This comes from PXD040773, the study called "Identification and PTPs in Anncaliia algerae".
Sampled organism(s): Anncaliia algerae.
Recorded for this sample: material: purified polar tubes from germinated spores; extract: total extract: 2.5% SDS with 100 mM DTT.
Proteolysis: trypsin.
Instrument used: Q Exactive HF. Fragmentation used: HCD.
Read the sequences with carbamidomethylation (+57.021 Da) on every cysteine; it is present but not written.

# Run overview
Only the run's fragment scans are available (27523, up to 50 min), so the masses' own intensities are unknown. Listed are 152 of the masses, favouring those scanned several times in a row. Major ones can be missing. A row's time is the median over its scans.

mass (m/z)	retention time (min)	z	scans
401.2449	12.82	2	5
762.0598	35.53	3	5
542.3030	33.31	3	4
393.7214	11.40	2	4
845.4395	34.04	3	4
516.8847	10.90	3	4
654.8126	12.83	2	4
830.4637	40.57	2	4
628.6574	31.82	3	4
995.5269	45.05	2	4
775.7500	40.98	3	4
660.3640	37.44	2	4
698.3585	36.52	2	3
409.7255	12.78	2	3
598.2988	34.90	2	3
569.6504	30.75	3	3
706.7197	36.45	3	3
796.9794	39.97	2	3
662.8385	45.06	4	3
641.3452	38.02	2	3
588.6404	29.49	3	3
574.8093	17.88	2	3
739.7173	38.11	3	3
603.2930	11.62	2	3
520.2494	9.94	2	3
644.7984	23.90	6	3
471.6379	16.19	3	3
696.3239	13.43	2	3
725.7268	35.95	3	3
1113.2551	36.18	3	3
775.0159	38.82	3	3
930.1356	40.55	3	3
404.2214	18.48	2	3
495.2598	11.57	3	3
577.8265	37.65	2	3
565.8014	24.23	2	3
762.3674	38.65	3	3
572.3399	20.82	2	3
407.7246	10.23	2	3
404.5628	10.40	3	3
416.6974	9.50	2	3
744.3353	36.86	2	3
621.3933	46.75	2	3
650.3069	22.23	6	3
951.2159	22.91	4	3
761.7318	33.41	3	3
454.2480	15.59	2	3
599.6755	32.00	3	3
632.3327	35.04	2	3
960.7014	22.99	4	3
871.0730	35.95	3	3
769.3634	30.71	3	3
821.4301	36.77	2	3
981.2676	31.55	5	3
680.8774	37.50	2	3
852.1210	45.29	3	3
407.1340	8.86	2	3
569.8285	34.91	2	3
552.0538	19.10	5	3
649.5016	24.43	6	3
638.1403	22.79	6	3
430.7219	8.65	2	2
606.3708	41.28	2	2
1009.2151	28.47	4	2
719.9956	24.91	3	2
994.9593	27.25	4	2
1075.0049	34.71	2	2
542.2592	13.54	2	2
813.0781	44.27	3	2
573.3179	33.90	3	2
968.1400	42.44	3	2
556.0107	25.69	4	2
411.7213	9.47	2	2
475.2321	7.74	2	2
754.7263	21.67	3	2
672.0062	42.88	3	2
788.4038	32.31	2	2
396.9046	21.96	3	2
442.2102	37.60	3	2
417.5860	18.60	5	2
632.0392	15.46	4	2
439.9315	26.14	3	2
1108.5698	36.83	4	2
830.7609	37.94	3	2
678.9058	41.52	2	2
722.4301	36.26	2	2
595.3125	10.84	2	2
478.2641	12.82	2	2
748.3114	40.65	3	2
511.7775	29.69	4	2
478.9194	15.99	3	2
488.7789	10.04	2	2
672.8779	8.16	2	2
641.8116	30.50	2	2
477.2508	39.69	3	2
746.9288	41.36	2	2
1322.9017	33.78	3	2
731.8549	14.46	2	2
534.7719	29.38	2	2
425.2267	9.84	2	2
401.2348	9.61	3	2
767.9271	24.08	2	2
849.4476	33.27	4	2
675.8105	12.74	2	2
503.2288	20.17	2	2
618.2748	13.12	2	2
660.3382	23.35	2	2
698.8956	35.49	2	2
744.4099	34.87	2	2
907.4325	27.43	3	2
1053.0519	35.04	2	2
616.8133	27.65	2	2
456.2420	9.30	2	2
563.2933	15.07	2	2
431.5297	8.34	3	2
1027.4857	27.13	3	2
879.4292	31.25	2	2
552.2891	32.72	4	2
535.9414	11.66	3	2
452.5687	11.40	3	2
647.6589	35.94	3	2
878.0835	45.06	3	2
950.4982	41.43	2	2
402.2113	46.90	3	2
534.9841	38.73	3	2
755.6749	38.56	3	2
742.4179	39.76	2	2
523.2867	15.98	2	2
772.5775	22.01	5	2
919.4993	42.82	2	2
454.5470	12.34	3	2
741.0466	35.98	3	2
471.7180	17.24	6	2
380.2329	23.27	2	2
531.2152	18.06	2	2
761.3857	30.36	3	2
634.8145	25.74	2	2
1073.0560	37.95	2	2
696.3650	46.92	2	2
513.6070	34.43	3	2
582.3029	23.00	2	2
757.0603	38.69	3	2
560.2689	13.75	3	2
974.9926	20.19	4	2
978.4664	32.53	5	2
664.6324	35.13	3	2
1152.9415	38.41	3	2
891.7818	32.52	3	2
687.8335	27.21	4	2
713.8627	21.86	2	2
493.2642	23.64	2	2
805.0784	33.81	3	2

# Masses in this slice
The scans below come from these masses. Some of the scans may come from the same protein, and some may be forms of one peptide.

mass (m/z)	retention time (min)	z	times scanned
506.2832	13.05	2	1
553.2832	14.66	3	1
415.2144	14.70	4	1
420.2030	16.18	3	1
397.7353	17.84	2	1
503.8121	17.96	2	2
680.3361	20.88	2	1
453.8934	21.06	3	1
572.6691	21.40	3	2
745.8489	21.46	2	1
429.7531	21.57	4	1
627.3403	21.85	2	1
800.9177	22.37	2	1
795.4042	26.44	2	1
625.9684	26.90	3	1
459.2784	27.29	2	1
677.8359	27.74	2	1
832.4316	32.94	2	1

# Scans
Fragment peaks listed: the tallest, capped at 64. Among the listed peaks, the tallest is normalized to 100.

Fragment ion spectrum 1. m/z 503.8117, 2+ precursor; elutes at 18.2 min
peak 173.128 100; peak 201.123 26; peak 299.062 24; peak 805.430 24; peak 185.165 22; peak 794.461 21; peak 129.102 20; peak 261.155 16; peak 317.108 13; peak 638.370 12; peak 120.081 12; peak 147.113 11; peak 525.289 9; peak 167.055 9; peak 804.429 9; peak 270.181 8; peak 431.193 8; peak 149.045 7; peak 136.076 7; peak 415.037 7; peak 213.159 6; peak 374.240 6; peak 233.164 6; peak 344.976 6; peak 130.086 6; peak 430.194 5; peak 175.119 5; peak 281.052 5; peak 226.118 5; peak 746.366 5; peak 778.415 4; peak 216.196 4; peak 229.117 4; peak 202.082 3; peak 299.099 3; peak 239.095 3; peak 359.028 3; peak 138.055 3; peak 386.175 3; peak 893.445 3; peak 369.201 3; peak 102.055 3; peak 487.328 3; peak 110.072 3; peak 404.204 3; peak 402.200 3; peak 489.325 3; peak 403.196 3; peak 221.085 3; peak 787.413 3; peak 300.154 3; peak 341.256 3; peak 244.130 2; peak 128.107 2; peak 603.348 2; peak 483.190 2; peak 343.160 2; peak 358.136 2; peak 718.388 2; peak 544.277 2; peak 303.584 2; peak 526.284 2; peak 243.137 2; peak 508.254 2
Call: VIGVLGVHGR
Estimated probability: 0.99
Source protein: Large ribosomal subunit protein uL14 (H312_01879, A0A059F171)
Marked peaks:
mz,ion
175.12,y1
369.20,y3
525.29,y5
638.37,y6
794.46,y8
213.16,b2
270.18,b3
185.17,a2
110.07,Imm-H

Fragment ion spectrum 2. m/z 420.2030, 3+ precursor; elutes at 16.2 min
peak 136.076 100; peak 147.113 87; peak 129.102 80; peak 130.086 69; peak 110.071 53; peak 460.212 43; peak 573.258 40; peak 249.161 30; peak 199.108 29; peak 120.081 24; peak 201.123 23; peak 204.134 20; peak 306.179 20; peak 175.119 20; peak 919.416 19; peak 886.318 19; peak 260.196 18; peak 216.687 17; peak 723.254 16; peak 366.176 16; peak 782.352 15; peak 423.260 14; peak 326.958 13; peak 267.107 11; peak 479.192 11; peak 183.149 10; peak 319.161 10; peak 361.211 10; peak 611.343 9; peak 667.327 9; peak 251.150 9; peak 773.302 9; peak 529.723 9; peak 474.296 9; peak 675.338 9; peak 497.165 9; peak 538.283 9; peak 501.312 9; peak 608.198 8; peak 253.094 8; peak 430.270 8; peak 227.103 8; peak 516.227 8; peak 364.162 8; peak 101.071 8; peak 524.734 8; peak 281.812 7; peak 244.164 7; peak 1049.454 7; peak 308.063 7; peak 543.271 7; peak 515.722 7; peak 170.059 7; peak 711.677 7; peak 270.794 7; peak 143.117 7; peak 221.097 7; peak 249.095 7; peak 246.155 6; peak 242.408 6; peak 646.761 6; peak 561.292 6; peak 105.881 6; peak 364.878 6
Call: LPEHDEDYLK
Estimated probability: 0.99
Source protein: Uncharacterized protein (H312_02172, A0A059EZH6)
Marked peaks:
mz,ion
147.11,y1
260.20,y2
423.26,y3
538.28,y4
667.33,y5
782.35,y6
919.42,y7
460.21,y7²⁺
524.73,y8²⁺
573.26,y9²⁺
129.10,y1-H2O
130.09,y1-NH3
515.72,y8-H2O²⁺
516.23,y8-NH3²⁺
183.15,a2
199.11,PE-CO internal
227.10,PE internal
253.09,HD internal
267.11,EH internal
364.16,PEH internal
497.17,HDED internal
723.25,PEHDED internal
110.07,Imm-H
136.08,Imm-Y

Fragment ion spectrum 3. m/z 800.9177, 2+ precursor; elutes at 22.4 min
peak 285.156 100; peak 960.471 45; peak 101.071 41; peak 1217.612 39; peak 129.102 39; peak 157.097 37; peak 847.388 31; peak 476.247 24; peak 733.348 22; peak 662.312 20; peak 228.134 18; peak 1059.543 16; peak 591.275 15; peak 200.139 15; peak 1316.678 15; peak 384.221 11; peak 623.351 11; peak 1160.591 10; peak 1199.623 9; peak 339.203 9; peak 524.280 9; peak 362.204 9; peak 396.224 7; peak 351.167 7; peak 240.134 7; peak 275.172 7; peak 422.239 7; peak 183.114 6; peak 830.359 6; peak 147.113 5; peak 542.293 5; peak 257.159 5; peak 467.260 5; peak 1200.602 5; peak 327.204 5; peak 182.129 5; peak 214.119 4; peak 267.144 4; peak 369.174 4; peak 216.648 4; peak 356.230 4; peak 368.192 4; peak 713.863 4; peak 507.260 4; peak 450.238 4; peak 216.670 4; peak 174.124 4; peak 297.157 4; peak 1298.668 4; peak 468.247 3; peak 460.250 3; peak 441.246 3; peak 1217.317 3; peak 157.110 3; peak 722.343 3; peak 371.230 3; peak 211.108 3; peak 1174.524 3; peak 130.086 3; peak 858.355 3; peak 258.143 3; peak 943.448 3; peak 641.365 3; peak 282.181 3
Call: GVQVGTVLNAADNSGAK
Estimated probability: 0.99
Source protein: Large ribosomal subunit protein uL14 (H312_01879, A0A059F171)
Marked peaks:
mz,ion
147.11,y1
275.17,y3
362.20,y4
476.25,y5
591.28,y6
662.31,y7
733.35,y8
847.39,y9
960.47,y10
1059.54,y11
1160.59,y12
1217.61,y13
1316.68,y14
157.10,b2
285.16,b3
384.22,b4
441.25,b5
542.29,b6
641.37,b7
130.09,y1-NH3
200.14,y2-H2O
258.14,y3-NH3
830.36,y9-NH3
943.45,y10-NH3
1298.67,y14-H2O
713.86,y15-H2O²⁺
267.14,b3-H2O
524.28,b6-H2O
623.35,b7-H2O
129.10,a2
257.16,a3
356.23,a4
228.13,VQ internal
327.20,VQV internal
371.23,GTVL internal
101.07,Imm-Q

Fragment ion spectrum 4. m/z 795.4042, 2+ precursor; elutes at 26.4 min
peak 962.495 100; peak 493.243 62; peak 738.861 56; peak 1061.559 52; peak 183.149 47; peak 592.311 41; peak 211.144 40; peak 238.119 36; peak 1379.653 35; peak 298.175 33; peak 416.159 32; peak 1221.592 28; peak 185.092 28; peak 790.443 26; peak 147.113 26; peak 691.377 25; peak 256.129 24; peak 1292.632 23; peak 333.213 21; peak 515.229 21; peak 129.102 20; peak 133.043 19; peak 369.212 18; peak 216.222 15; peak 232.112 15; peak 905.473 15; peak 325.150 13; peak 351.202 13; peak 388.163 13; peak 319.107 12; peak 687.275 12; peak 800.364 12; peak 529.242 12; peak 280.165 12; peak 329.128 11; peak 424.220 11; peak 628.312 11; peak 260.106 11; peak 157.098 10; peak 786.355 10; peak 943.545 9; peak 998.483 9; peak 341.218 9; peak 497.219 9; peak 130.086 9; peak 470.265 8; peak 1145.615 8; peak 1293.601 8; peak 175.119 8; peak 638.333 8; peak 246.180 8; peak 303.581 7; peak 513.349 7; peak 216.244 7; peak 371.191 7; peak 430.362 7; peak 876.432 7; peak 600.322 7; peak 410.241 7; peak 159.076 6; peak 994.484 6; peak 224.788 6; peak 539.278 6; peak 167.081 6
Call: LPSACVGDVVVCSVK
Estimated probability: 0.99
Source protein: Large ribosomal subunit protein uL14 (H312_01879, A0A059F171)
Marked peaks:
mz,ion
147.11,y1
246.18,y2
333.21,y3
493.24,y4
592.31,y5
691.38,y6
790.44,y7
905.47,y8
962.50,y9
1061.56,y10
1221.59,y11
1292.63,y12
1379.65,y13
738.86,y14²⁺
211.14,b2
298.18,b3
369.21,b4
529.24,b5
628.31,b6
800.36,b8
129.10,y1-H2O
130.09,y1-NH3
280.17,b3-H2O
351.20,b4-H2O
183.15,a2
341.22,a4
157.10,VG internal
159.08,SA internal
167.08,PS-H2O internal
185.09,PS internal
232.11,CV-CO internal
238.12,PSA-H2O internal
256.13,PSA internal
260.11,CV internal
319.11,SAC internal
371.19,VGDV internal
388.16,ACVG internal
416.16,PSAC internal
515.23,PSACV internal
133.04,Imm-C(cam)

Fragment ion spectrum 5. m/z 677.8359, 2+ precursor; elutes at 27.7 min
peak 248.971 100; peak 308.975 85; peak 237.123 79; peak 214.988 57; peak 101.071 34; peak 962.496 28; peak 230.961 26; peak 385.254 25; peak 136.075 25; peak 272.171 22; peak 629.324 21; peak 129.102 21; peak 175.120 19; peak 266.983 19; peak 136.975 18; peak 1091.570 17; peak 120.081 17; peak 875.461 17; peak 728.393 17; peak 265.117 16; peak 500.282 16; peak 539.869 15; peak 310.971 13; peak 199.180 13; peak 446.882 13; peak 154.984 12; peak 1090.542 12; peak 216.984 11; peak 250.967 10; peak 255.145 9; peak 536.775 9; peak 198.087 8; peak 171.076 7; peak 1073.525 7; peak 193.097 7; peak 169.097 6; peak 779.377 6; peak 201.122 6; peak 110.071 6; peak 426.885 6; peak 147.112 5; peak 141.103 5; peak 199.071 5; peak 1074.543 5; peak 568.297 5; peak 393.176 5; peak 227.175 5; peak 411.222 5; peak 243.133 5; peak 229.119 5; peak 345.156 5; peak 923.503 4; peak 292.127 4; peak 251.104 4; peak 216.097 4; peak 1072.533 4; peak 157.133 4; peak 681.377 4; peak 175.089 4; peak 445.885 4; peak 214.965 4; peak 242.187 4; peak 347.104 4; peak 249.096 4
Call: TYQSFVEDIPR
Estimated probability: 0.99
Source protein: Uncharacterized protein (H312_02172, A0A059EZH6)
Marked peaks:
mz,ion
175.12,y1
272.17,y2
385.25,y3
500.28,y4
629.32,y5
728.39,y6
875.46,y7
962.50,y8
1090.54,y9
265.12,b2
393.18,b3
255.15,y2-NH3
1072.53,y9-H2O
1073.53,y9-NH3
536.78,y9-H2O²⁺
237.12,a2
101.07,Imm-Q
120.08,Imm-F
136.08,Imm-Y

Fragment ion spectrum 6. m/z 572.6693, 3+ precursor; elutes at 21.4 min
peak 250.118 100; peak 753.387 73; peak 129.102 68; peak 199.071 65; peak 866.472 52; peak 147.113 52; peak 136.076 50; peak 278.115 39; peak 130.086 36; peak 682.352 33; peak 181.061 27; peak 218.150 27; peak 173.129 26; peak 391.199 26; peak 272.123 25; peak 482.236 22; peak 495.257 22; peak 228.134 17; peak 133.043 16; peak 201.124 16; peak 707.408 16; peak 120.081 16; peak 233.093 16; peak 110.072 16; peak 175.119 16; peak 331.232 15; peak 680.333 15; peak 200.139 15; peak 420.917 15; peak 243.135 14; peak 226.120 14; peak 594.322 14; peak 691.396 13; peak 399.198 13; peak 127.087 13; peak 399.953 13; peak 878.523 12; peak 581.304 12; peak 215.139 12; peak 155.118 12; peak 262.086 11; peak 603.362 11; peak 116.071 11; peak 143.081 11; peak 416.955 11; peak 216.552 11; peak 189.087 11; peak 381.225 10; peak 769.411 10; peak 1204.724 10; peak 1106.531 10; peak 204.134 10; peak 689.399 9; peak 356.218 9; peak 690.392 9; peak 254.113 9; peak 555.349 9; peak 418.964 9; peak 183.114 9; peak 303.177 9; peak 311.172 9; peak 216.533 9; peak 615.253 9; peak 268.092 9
Call: INGNILNVIQQKPHK
Estimated probability: 0.90
Source protein: Uncharacterized protein (H312_02172, A0A059EZH6)
Marked peaks:
mz,ion
147.11,y1
381.23,y3
878.52,y7
1204.72,y10
228.13,b2
399.20,b4
129.10,y1-H2O
130.09,y1-NH3
495.26,b5-NH3
200.14,a2
110.07,Imm-H

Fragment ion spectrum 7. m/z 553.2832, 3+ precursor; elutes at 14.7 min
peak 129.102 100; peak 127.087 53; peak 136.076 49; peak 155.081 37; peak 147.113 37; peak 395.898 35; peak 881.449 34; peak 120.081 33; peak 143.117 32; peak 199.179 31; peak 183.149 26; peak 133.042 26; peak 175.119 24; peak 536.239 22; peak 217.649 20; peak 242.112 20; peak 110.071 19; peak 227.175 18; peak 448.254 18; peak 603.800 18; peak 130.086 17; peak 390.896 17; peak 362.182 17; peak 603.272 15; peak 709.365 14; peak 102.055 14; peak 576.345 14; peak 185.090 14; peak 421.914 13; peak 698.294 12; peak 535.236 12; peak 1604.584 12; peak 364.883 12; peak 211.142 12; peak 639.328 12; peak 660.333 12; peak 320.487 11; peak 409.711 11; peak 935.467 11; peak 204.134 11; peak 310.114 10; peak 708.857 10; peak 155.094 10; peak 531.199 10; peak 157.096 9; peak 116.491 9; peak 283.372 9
Call: GPSPIYQSHDKPFGK
Estimated probability: 0.99
Source protein: 40S ribosomal protein S29 (H312_01488, A0A059F267)
Marked peaks:
mz,ion
147.11,y1
204.13,y2
448.25,y4
576.35,y5
603.80,y10²⁺
660.33,y11²⁺
708.86,y12²⁺
155.08,b2
242.11,b3
129.10,y1-H2O
130.09,y1-NH3
127.09,a2
110.07,Imm-H
120.08,Imm-F
136.08,Imm-Y

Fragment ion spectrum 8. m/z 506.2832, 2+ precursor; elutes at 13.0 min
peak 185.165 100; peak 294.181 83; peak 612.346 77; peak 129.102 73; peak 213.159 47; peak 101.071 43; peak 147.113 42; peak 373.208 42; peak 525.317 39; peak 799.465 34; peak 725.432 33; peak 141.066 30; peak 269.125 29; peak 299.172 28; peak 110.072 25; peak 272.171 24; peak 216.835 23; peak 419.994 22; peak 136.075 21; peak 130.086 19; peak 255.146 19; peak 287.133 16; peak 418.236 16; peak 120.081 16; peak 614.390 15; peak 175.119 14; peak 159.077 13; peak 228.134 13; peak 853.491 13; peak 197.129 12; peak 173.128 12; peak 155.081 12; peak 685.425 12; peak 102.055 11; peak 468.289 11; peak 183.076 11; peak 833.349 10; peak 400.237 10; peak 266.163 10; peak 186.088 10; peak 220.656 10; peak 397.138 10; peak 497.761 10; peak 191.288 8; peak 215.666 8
Call: GTQISGPVPR
Estimated probability: 0.99
Source protein: Large ribosomal subunit protein uL14 (H312_01879, A0A059F171)
Marked peaks:
mz,ion
175.12,y1
272.17,y2
468.29,y4
525.32,y5
612.35,y6
725.43,y7
853.49,y8
159.08,b2
287.13,b3
255.15,y2-NH3
141.07,b2-H2O
269.13,b3-H2O
294.18,PVP internal
101.07,Imm-Q

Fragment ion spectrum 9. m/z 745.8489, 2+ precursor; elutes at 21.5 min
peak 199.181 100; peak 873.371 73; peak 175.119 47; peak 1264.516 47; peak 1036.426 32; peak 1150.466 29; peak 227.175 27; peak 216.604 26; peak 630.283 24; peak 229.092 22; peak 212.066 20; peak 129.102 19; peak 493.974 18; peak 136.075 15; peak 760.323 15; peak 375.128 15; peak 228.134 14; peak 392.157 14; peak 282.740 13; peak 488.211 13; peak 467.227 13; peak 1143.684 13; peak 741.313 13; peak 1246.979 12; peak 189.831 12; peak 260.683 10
Call: ILNNYNEYYER
Estimated probability: 0.99
Source protein: ethanolamine-phosphate cytidylyltransferase (H312_03521, A0A059EW26)
Marked peaks:
mz,ion
175.12,y1
467.23,y3
630.28,y4
873.37,y6
1036.43,y7
1150.47,y8
1264.52,y9
227.18,b2
741.31,y5-H2O
199.18,a2
228.13,LN internal
229.09,NN internal
392.16,NNY internal
136.08,Imm-Y

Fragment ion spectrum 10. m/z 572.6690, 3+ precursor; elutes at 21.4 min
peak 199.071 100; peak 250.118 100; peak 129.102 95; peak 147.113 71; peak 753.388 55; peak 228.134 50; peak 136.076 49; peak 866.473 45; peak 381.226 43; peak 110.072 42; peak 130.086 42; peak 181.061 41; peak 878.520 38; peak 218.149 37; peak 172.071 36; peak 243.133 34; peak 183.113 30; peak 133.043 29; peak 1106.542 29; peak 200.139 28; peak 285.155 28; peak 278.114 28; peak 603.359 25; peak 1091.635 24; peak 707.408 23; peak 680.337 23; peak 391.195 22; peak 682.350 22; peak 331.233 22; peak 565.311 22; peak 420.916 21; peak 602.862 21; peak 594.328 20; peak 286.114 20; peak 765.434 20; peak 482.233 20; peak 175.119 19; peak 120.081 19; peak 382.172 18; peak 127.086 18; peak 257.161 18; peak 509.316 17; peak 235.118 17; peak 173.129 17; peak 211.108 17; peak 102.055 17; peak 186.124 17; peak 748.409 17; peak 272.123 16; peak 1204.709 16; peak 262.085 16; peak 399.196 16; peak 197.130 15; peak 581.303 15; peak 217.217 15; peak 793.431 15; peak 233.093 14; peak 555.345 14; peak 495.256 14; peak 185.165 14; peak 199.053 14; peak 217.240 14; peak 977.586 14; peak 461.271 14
Same precursor as scan 6 and at about the same time. Recurring here: that scan's b2, b4, y1, y3, y7 and y10.
Call: INGNILNVIQQKPHK
Estimated probability: 0.99
Source protein: Uncharacterized protein (H312_02172, A0A059EZH6)
Marked peaks:
mz,ion
147.11,y1
381.23,y3
509.32,y4
765.43,y6
878.52,y7
977.59,y8
1091.64,y9
1204.71,y10
602.86,y10²⁺
228.13,b2
285.16,b3
399.20,b4
129.10,y1-H2O
130.09,y1-NH3
748.41,y6-NH3
211.11,b2-NH3
382.17,b4-NH3
495.26,b5-NH3
200.14,a2
257.16,a3
286.11,NGN internal
110.07,Imm-H
603.36,y10²⁺ 13C

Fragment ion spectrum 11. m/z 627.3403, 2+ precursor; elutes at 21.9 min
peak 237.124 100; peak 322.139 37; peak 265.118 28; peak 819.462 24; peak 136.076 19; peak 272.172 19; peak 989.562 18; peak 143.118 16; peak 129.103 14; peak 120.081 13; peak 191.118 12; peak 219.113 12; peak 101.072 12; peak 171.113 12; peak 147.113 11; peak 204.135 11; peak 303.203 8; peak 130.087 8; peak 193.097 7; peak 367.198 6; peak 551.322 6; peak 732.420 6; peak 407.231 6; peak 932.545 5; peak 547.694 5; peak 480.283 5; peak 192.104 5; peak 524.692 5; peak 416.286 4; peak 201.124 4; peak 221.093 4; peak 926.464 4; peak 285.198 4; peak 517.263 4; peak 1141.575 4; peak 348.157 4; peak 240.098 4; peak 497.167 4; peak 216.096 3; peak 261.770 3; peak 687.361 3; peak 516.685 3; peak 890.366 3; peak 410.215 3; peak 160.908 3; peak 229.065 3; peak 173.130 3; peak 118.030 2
Call: TYGISTTNIVGK
Estimated probability: 0.99
Source protein: ethanolamine-phosphate cytidylyltransferase (H312_03521, A0A059EW26)
Marked peaks:
mz,ion
147.11,y1
204.14,y2
303.20,y3
416.29,y4
732.42,y7
819.46,y8
932.55,y9
989.56,y10
265.12,b2
322.14,b3
129.10,y1-H2O
130.09,y1-NH3
237.12,a2
143.12,GI-CO internal
171.11,GI internal
173.13,IS-CO internal
193.10,YG-CO internal
201.12,IS internal
216.10,TN internal
221.09,YG internal
136.08,Imm-Y

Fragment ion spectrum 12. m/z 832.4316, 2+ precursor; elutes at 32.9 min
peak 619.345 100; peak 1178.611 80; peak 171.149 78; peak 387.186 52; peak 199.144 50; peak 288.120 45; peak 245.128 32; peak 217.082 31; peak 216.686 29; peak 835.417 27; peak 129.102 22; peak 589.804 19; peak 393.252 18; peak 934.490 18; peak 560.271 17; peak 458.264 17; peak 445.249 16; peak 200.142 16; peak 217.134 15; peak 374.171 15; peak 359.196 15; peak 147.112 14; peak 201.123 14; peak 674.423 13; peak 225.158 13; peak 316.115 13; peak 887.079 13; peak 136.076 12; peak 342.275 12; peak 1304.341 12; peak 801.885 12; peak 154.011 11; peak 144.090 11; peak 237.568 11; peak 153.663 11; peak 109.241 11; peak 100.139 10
Call: VVTDAPFVTDPEFVK
Estimated probability: 0.99
Source protein: ethanolamine-phosphate cytidylyltransferase (H312_03521, A0A059EW26)
Marked peaks:
mz,ion
147.11,y1
393.25,y3
619.35,y5
835.42,y7
934.49,y8
1178.61,y10
589.80,y10²⁺
199.14,b2
129.10,y1-H2O
171.15,a2
201.12,VT internal
217.08,TD internal
217.13,PF-CO internal
245.13,PF internal
288.12,TDA internal
374.17,PEF internal
387.19,VTDA internal
560.27,PFVTD internal

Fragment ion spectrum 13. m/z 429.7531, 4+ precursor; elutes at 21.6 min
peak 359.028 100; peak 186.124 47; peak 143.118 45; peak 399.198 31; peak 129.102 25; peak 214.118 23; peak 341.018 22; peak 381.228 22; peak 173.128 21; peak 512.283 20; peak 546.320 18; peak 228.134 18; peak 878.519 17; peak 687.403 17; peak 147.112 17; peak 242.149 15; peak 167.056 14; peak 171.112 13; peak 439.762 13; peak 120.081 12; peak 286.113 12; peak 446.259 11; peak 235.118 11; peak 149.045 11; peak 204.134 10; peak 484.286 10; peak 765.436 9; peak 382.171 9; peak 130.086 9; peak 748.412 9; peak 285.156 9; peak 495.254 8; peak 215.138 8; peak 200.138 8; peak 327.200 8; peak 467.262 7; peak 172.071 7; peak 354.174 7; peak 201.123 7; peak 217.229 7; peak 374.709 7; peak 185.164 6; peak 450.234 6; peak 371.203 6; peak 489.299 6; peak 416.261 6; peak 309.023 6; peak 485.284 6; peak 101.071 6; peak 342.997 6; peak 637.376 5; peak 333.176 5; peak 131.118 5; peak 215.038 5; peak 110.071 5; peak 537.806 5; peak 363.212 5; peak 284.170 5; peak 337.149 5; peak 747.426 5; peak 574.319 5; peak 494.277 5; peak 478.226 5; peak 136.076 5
Same neutral mass as scan 10, at another charge and at about the same time. The peaks in common include that scan's b2, b3, b4, y1, y3, y6 and y7.
Call: INGNILNVIQQKPHK
Estimated probability: 0.99
Source protein: Uncharacterized protein (H312_02172, A0A059EZH6)
Marked peaks:
mz,ion
147.11,y1
284.17,y2
381.23,y3
637.38,y5
765.44,y6
878.52,y7
439.76,y7²⁺
489.30,y8²⁺
546.32,y9²⁺
228.13,b2
285.16,b3
399.20,b4
512.28,b5
129.10,y1-H2O
130.09,y1-NH3
363.21,y3-H2O
748.41,y6-NH3
374.71,y6-NH3²⁺
537.81,y9-NH3²⁺
382.17,b4-NH3
494.28,b5-H2O
495.25,b5-NH3
200.14,a2
371.20,a4
484.29,a5
286.11,NGN internal
327.20,LNV internal
101.07,Imm-Q
110.07,Imm-H

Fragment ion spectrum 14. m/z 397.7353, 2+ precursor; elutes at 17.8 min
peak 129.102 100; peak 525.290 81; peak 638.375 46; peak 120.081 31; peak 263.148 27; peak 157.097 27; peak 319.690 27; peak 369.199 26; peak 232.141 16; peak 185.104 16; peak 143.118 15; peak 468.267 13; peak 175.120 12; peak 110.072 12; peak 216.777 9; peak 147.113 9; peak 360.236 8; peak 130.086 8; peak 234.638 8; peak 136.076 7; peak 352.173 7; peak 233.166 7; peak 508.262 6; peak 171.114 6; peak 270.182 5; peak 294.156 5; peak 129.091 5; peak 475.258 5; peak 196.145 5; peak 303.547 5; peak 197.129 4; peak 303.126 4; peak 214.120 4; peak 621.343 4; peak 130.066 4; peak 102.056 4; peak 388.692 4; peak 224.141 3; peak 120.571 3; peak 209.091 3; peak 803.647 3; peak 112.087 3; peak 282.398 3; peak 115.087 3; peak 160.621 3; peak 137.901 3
Relative to scan 1, this peptide measures about 212.15 Da lighter. Shared peaks include that scan's y1, y3, y5 and y6.
Call: GVLGVHGR
Estimated probability: 0.99
Source protein: Large ribosomal subunit protein uL14 (H312_01879, A0A059F171)
Marked peaks:
mz,ion
175.12,y1
232.14,y2
369.20,y3
468.27,y4
234.64,y4²⁺
525.29,y5
263.15,y5²⁺
638.38,y6
319.69,y6²⁺
157.10,b2
270.18,b3
352.17,y3-NH3
508.26,y5-NH3
621.34,y6-NH3
129.10,a2
143.12,LG-CO internal
171.11,LG internal
294.16,GVH internal
110.07,Imm-H
112.09,Imm-R-NH3

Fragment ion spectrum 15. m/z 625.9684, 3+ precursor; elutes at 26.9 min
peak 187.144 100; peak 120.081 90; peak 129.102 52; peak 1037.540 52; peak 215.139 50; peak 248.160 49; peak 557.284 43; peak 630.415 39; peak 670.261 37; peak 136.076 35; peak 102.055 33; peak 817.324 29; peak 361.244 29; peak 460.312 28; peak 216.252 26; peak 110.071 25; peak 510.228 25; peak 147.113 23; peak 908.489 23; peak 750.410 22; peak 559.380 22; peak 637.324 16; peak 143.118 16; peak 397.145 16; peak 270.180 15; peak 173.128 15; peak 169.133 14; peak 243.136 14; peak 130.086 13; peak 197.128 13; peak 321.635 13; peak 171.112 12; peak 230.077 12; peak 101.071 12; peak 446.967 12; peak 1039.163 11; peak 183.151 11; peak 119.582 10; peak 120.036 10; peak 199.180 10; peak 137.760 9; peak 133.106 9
Call: DGSHICFEDNAAVVITK
Estimated probability: 0.99
Source protein: Large ribosomal subunit protein uL14 (H312_01879, A0A059F171)
Marked peaks:
mz,ion
147.11,y1
248.16,y2
361.24,y3
460.31,y4
559.38,y5
630.42,y6
397.15,b4
510.23,b5
670.26,b6
817.32,b7
129.10,y1-H2O
130.09,y1-NH3
270.18,AVV internal
102.06,Imm-E
110.07,Imm-H
120.08,Imm-F

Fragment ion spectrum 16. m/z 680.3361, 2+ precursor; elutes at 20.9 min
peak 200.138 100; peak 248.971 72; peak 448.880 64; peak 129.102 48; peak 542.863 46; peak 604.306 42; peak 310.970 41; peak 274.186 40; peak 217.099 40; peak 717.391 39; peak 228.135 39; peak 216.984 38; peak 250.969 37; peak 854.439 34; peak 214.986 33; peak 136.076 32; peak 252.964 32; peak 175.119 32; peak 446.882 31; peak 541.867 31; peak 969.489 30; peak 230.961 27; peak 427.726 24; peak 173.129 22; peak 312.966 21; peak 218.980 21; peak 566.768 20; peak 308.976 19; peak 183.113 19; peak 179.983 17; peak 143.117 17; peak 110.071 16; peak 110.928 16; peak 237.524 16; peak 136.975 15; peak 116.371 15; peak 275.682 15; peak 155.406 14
Call: NIYDHLSNEVR
Estimated probability: 0.99
Source protein: ethanolamine-phosphate cytidylyltransferase (H312_03521, A0A059EW26)
Marked peaks:
mz,ion
175.12,y1
274.19,y2
604.31,y5
717.39,y6
854.44,y7
427.73,y7²⁺
969.49,y8
566.77,y9²⁺
228.14,b2
200.14,a2
110.07,Imm-H
136.08,Imm-Y

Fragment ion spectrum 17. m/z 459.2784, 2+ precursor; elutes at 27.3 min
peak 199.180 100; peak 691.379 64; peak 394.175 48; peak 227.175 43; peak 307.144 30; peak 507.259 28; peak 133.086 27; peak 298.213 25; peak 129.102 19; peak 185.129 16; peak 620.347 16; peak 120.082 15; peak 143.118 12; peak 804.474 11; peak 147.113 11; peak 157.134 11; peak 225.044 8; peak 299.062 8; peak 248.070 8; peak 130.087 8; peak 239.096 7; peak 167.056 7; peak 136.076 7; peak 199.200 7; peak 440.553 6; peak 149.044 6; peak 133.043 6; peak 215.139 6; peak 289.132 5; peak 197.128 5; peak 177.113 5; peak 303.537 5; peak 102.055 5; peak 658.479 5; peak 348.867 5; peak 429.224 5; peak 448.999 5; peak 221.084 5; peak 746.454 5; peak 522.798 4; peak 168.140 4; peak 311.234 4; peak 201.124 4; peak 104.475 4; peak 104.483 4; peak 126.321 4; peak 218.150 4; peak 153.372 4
Call: LLALLSCK
Estimated probability: 0.99
Source protein: ethanolamine-phosphate cytidylyltransferase (H312_03521, A0A059EW26)
Marked peaks:
mz,ion
147.11,y1
307.14,y2
394.18,y3
507.26,y4
620.35,y5
691.38,y6
804.47,y7
227.18,b2
298.21,b3
129.10,y1-H2O
130.09,y1-NH3
289.13,y2-H2O
199.18,a2
157.13,LA-CO internal
185.13,LA internal
201.12,LS internal
248.07,SC internal
133.04,Imm-C(cam)

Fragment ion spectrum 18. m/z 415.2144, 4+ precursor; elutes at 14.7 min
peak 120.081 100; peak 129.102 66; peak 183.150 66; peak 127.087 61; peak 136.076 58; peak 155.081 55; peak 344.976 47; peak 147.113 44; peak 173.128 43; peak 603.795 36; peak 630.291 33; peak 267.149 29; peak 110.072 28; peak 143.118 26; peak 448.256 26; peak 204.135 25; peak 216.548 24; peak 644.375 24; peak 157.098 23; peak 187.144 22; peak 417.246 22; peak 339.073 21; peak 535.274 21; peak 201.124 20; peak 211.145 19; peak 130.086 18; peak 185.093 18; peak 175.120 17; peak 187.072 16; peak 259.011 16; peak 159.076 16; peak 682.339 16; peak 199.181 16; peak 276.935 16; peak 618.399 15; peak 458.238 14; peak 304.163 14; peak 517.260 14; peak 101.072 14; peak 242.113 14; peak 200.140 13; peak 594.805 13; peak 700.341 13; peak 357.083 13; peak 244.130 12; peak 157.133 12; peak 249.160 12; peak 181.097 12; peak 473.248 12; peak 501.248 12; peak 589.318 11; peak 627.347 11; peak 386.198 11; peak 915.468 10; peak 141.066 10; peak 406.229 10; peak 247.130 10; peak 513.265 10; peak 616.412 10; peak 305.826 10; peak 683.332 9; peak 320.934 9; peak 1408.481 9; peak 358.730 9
Same neutral mass as scan 7, in a different charge state and at about the same time. Recurring here: that scan's b2, b3, y1, y2, y4 and y10²⁺.
Call: GPSPIYQSHDKPFGK
Estimated probability: 0.99
Source protein: 40S ribosomal protein S29 (H312_01488, A0A059F267)
Marked peaks:
mz,ion
147.11,y1
204.14,y2
448.26,y4
915.47,y8
458.24,y8²⁺
305.83,y8³⁺
603.80,y10²⁺
155.08,b2
242.11,b3
129.10,y1-H2O
130.09,y1-NH3
513.27,y9-H2O²⁺
127.09,a2
101.07,Imm-Q
110.07,Imm-H
120.08,Imm-F
136.08,Imm-Y

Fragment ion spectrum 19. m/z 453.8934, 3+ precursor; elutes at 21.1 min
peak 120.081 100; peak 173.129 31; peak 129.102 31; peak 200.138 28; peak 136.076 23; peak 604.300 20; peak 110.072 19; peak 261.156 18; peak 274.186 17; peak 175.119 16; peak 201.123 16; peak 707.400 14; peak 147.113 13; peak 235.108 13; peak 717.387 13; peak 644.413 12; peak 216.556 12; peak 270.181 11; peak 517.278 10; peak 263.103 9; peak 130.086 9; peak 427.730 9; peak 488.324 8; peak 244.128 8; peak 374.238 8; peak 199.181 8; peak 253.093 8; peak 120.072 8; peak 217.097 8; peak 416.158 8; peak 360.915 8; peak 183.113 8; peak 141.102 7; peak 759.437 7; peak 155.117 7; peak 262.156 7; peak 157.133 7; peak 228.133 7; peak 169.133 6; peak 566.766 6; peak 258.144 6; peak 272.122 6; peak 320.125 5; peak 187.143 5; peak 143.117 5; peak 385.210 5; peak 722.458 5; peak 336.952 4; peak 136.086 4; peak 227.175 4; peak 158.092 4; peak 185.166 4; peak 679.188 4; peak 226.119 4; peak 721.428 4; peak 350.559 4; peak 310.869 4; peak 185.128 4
Same neutral mass as scan 16, in a different charge state and at about the same time. Shared peaks include that scan's b2, y1, y2, y5, y6, y7²⁺ and y9²⁺.
Call: NIYDHLSNEVR
Estimated probability: 0.99
Source protein: ethanolamine-phosphate cytidylyltransferase (H312_03521, A0A059EW26)
Marked peaks:
mz,ion
175.12,y1
274.19,y2
517.28,y4
604.30,y5
717.39,y6
427.73,y7²⁺
566.77,y9²⁺
228.13,b2
158.09,y1-NH3
200.14,a2
416.16,YDH internal
110.07,Imm-H
136.08,Imm-Y

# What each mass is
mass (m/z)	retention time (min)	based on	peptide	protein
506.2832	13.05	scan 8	GTQISGPVPR	Large ribosomal subunit protein uL14 (A0A059F171)
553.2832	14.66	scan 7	GPSPIYQSHDKPFGK	40S ribosomal protein S29 (A0A059F267)
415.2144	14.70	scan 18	GPSPIYQSHDKPFGK	40S ribosomal protein S29 (A0A059F267)
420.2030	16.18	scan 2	LPEHDEDYLK	Uncharacterized protein (A0A059EZH6)
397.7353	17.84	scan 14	GVLGVHGR	Large ribosomal subunit protein uL14 (A0A059F171)
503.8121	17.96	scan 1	VIGVLGVHGR	Large ribosomal subunit protein uL14 (A0A059F171)
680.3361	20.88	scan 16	NIYDHLSNEVR	ethanolamine-phosphate cytidylyltransferase (A0A059EW26)
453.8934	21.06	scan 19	NIYDHLSNEVR	ethanolamine-phosphate cytidylyltransferase (A0A059EW26)
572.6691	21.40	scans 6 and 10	INGNILNVIQQKPHK	Uncharacterized protein (A0A059EZH6)
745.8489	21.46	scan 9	ILNNYNEYYER	ethanolamine-phosphate cytidylyltransferase (A0A059EW26)
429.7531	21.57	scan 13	INGNILNVIQQKPHK	Uncharacterized protein (A0A059EZH6)
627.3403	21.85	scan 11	TYGISTTNIVGK	ethanolamine-phosphate cytidylyltransferase (A0A059EW26)
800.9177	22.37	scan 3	GVQVGTVLNAADNSGAK	Large ribosomal subunit protein uL14 (A0A059F171)
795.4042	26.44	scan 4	LPSACVGDVVVCSVK	Large ribosomal subunit protein uL14 (A0A059F171)
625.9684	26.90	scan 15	DGSHICFEDNAAVVITK	Large ribosomal subunit protein uL14 (A0A059F171)
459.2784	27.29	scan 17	LLALLSCK	ethanolamine-phosphate cytidylyltransferase (A0A059EW26)
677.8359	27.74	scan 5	TYQSFVEDIPR	Uncharacterized protein (A0A059EZH6)
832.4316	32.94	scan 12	VVTDAPFVTDPEFVK	ethanolamine-phosphate cytidylyltransferase (A0A059EW26)

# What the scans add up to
- Scans 1, 3, 4, 8, 14 and 15: 6 peptides of Large ribosomal subunit protein uL14 (H312_01879, A0A059F171). These scans cover residues 19-35, 39-48, 52-66, 92-108 and 114-123 of its 140 residues.
- Scans 2, 5, 6, 10 and 13: 3 peptides of Uncharacterized protein (H312_02172, A0A059EZH6). These scans cover residues 19-29, 53-67 and 143-152 of its 173 residues.
- Scans 9, 11, 12, 16, 17 and 19: 5 peptides of ethanolamine-phosphate cytidylyltransferase (H312_03521, A0A059EW26). These scans cover residues 55-69, 107-118, 205-212, 243-253 and 273-283 of its 291 residues.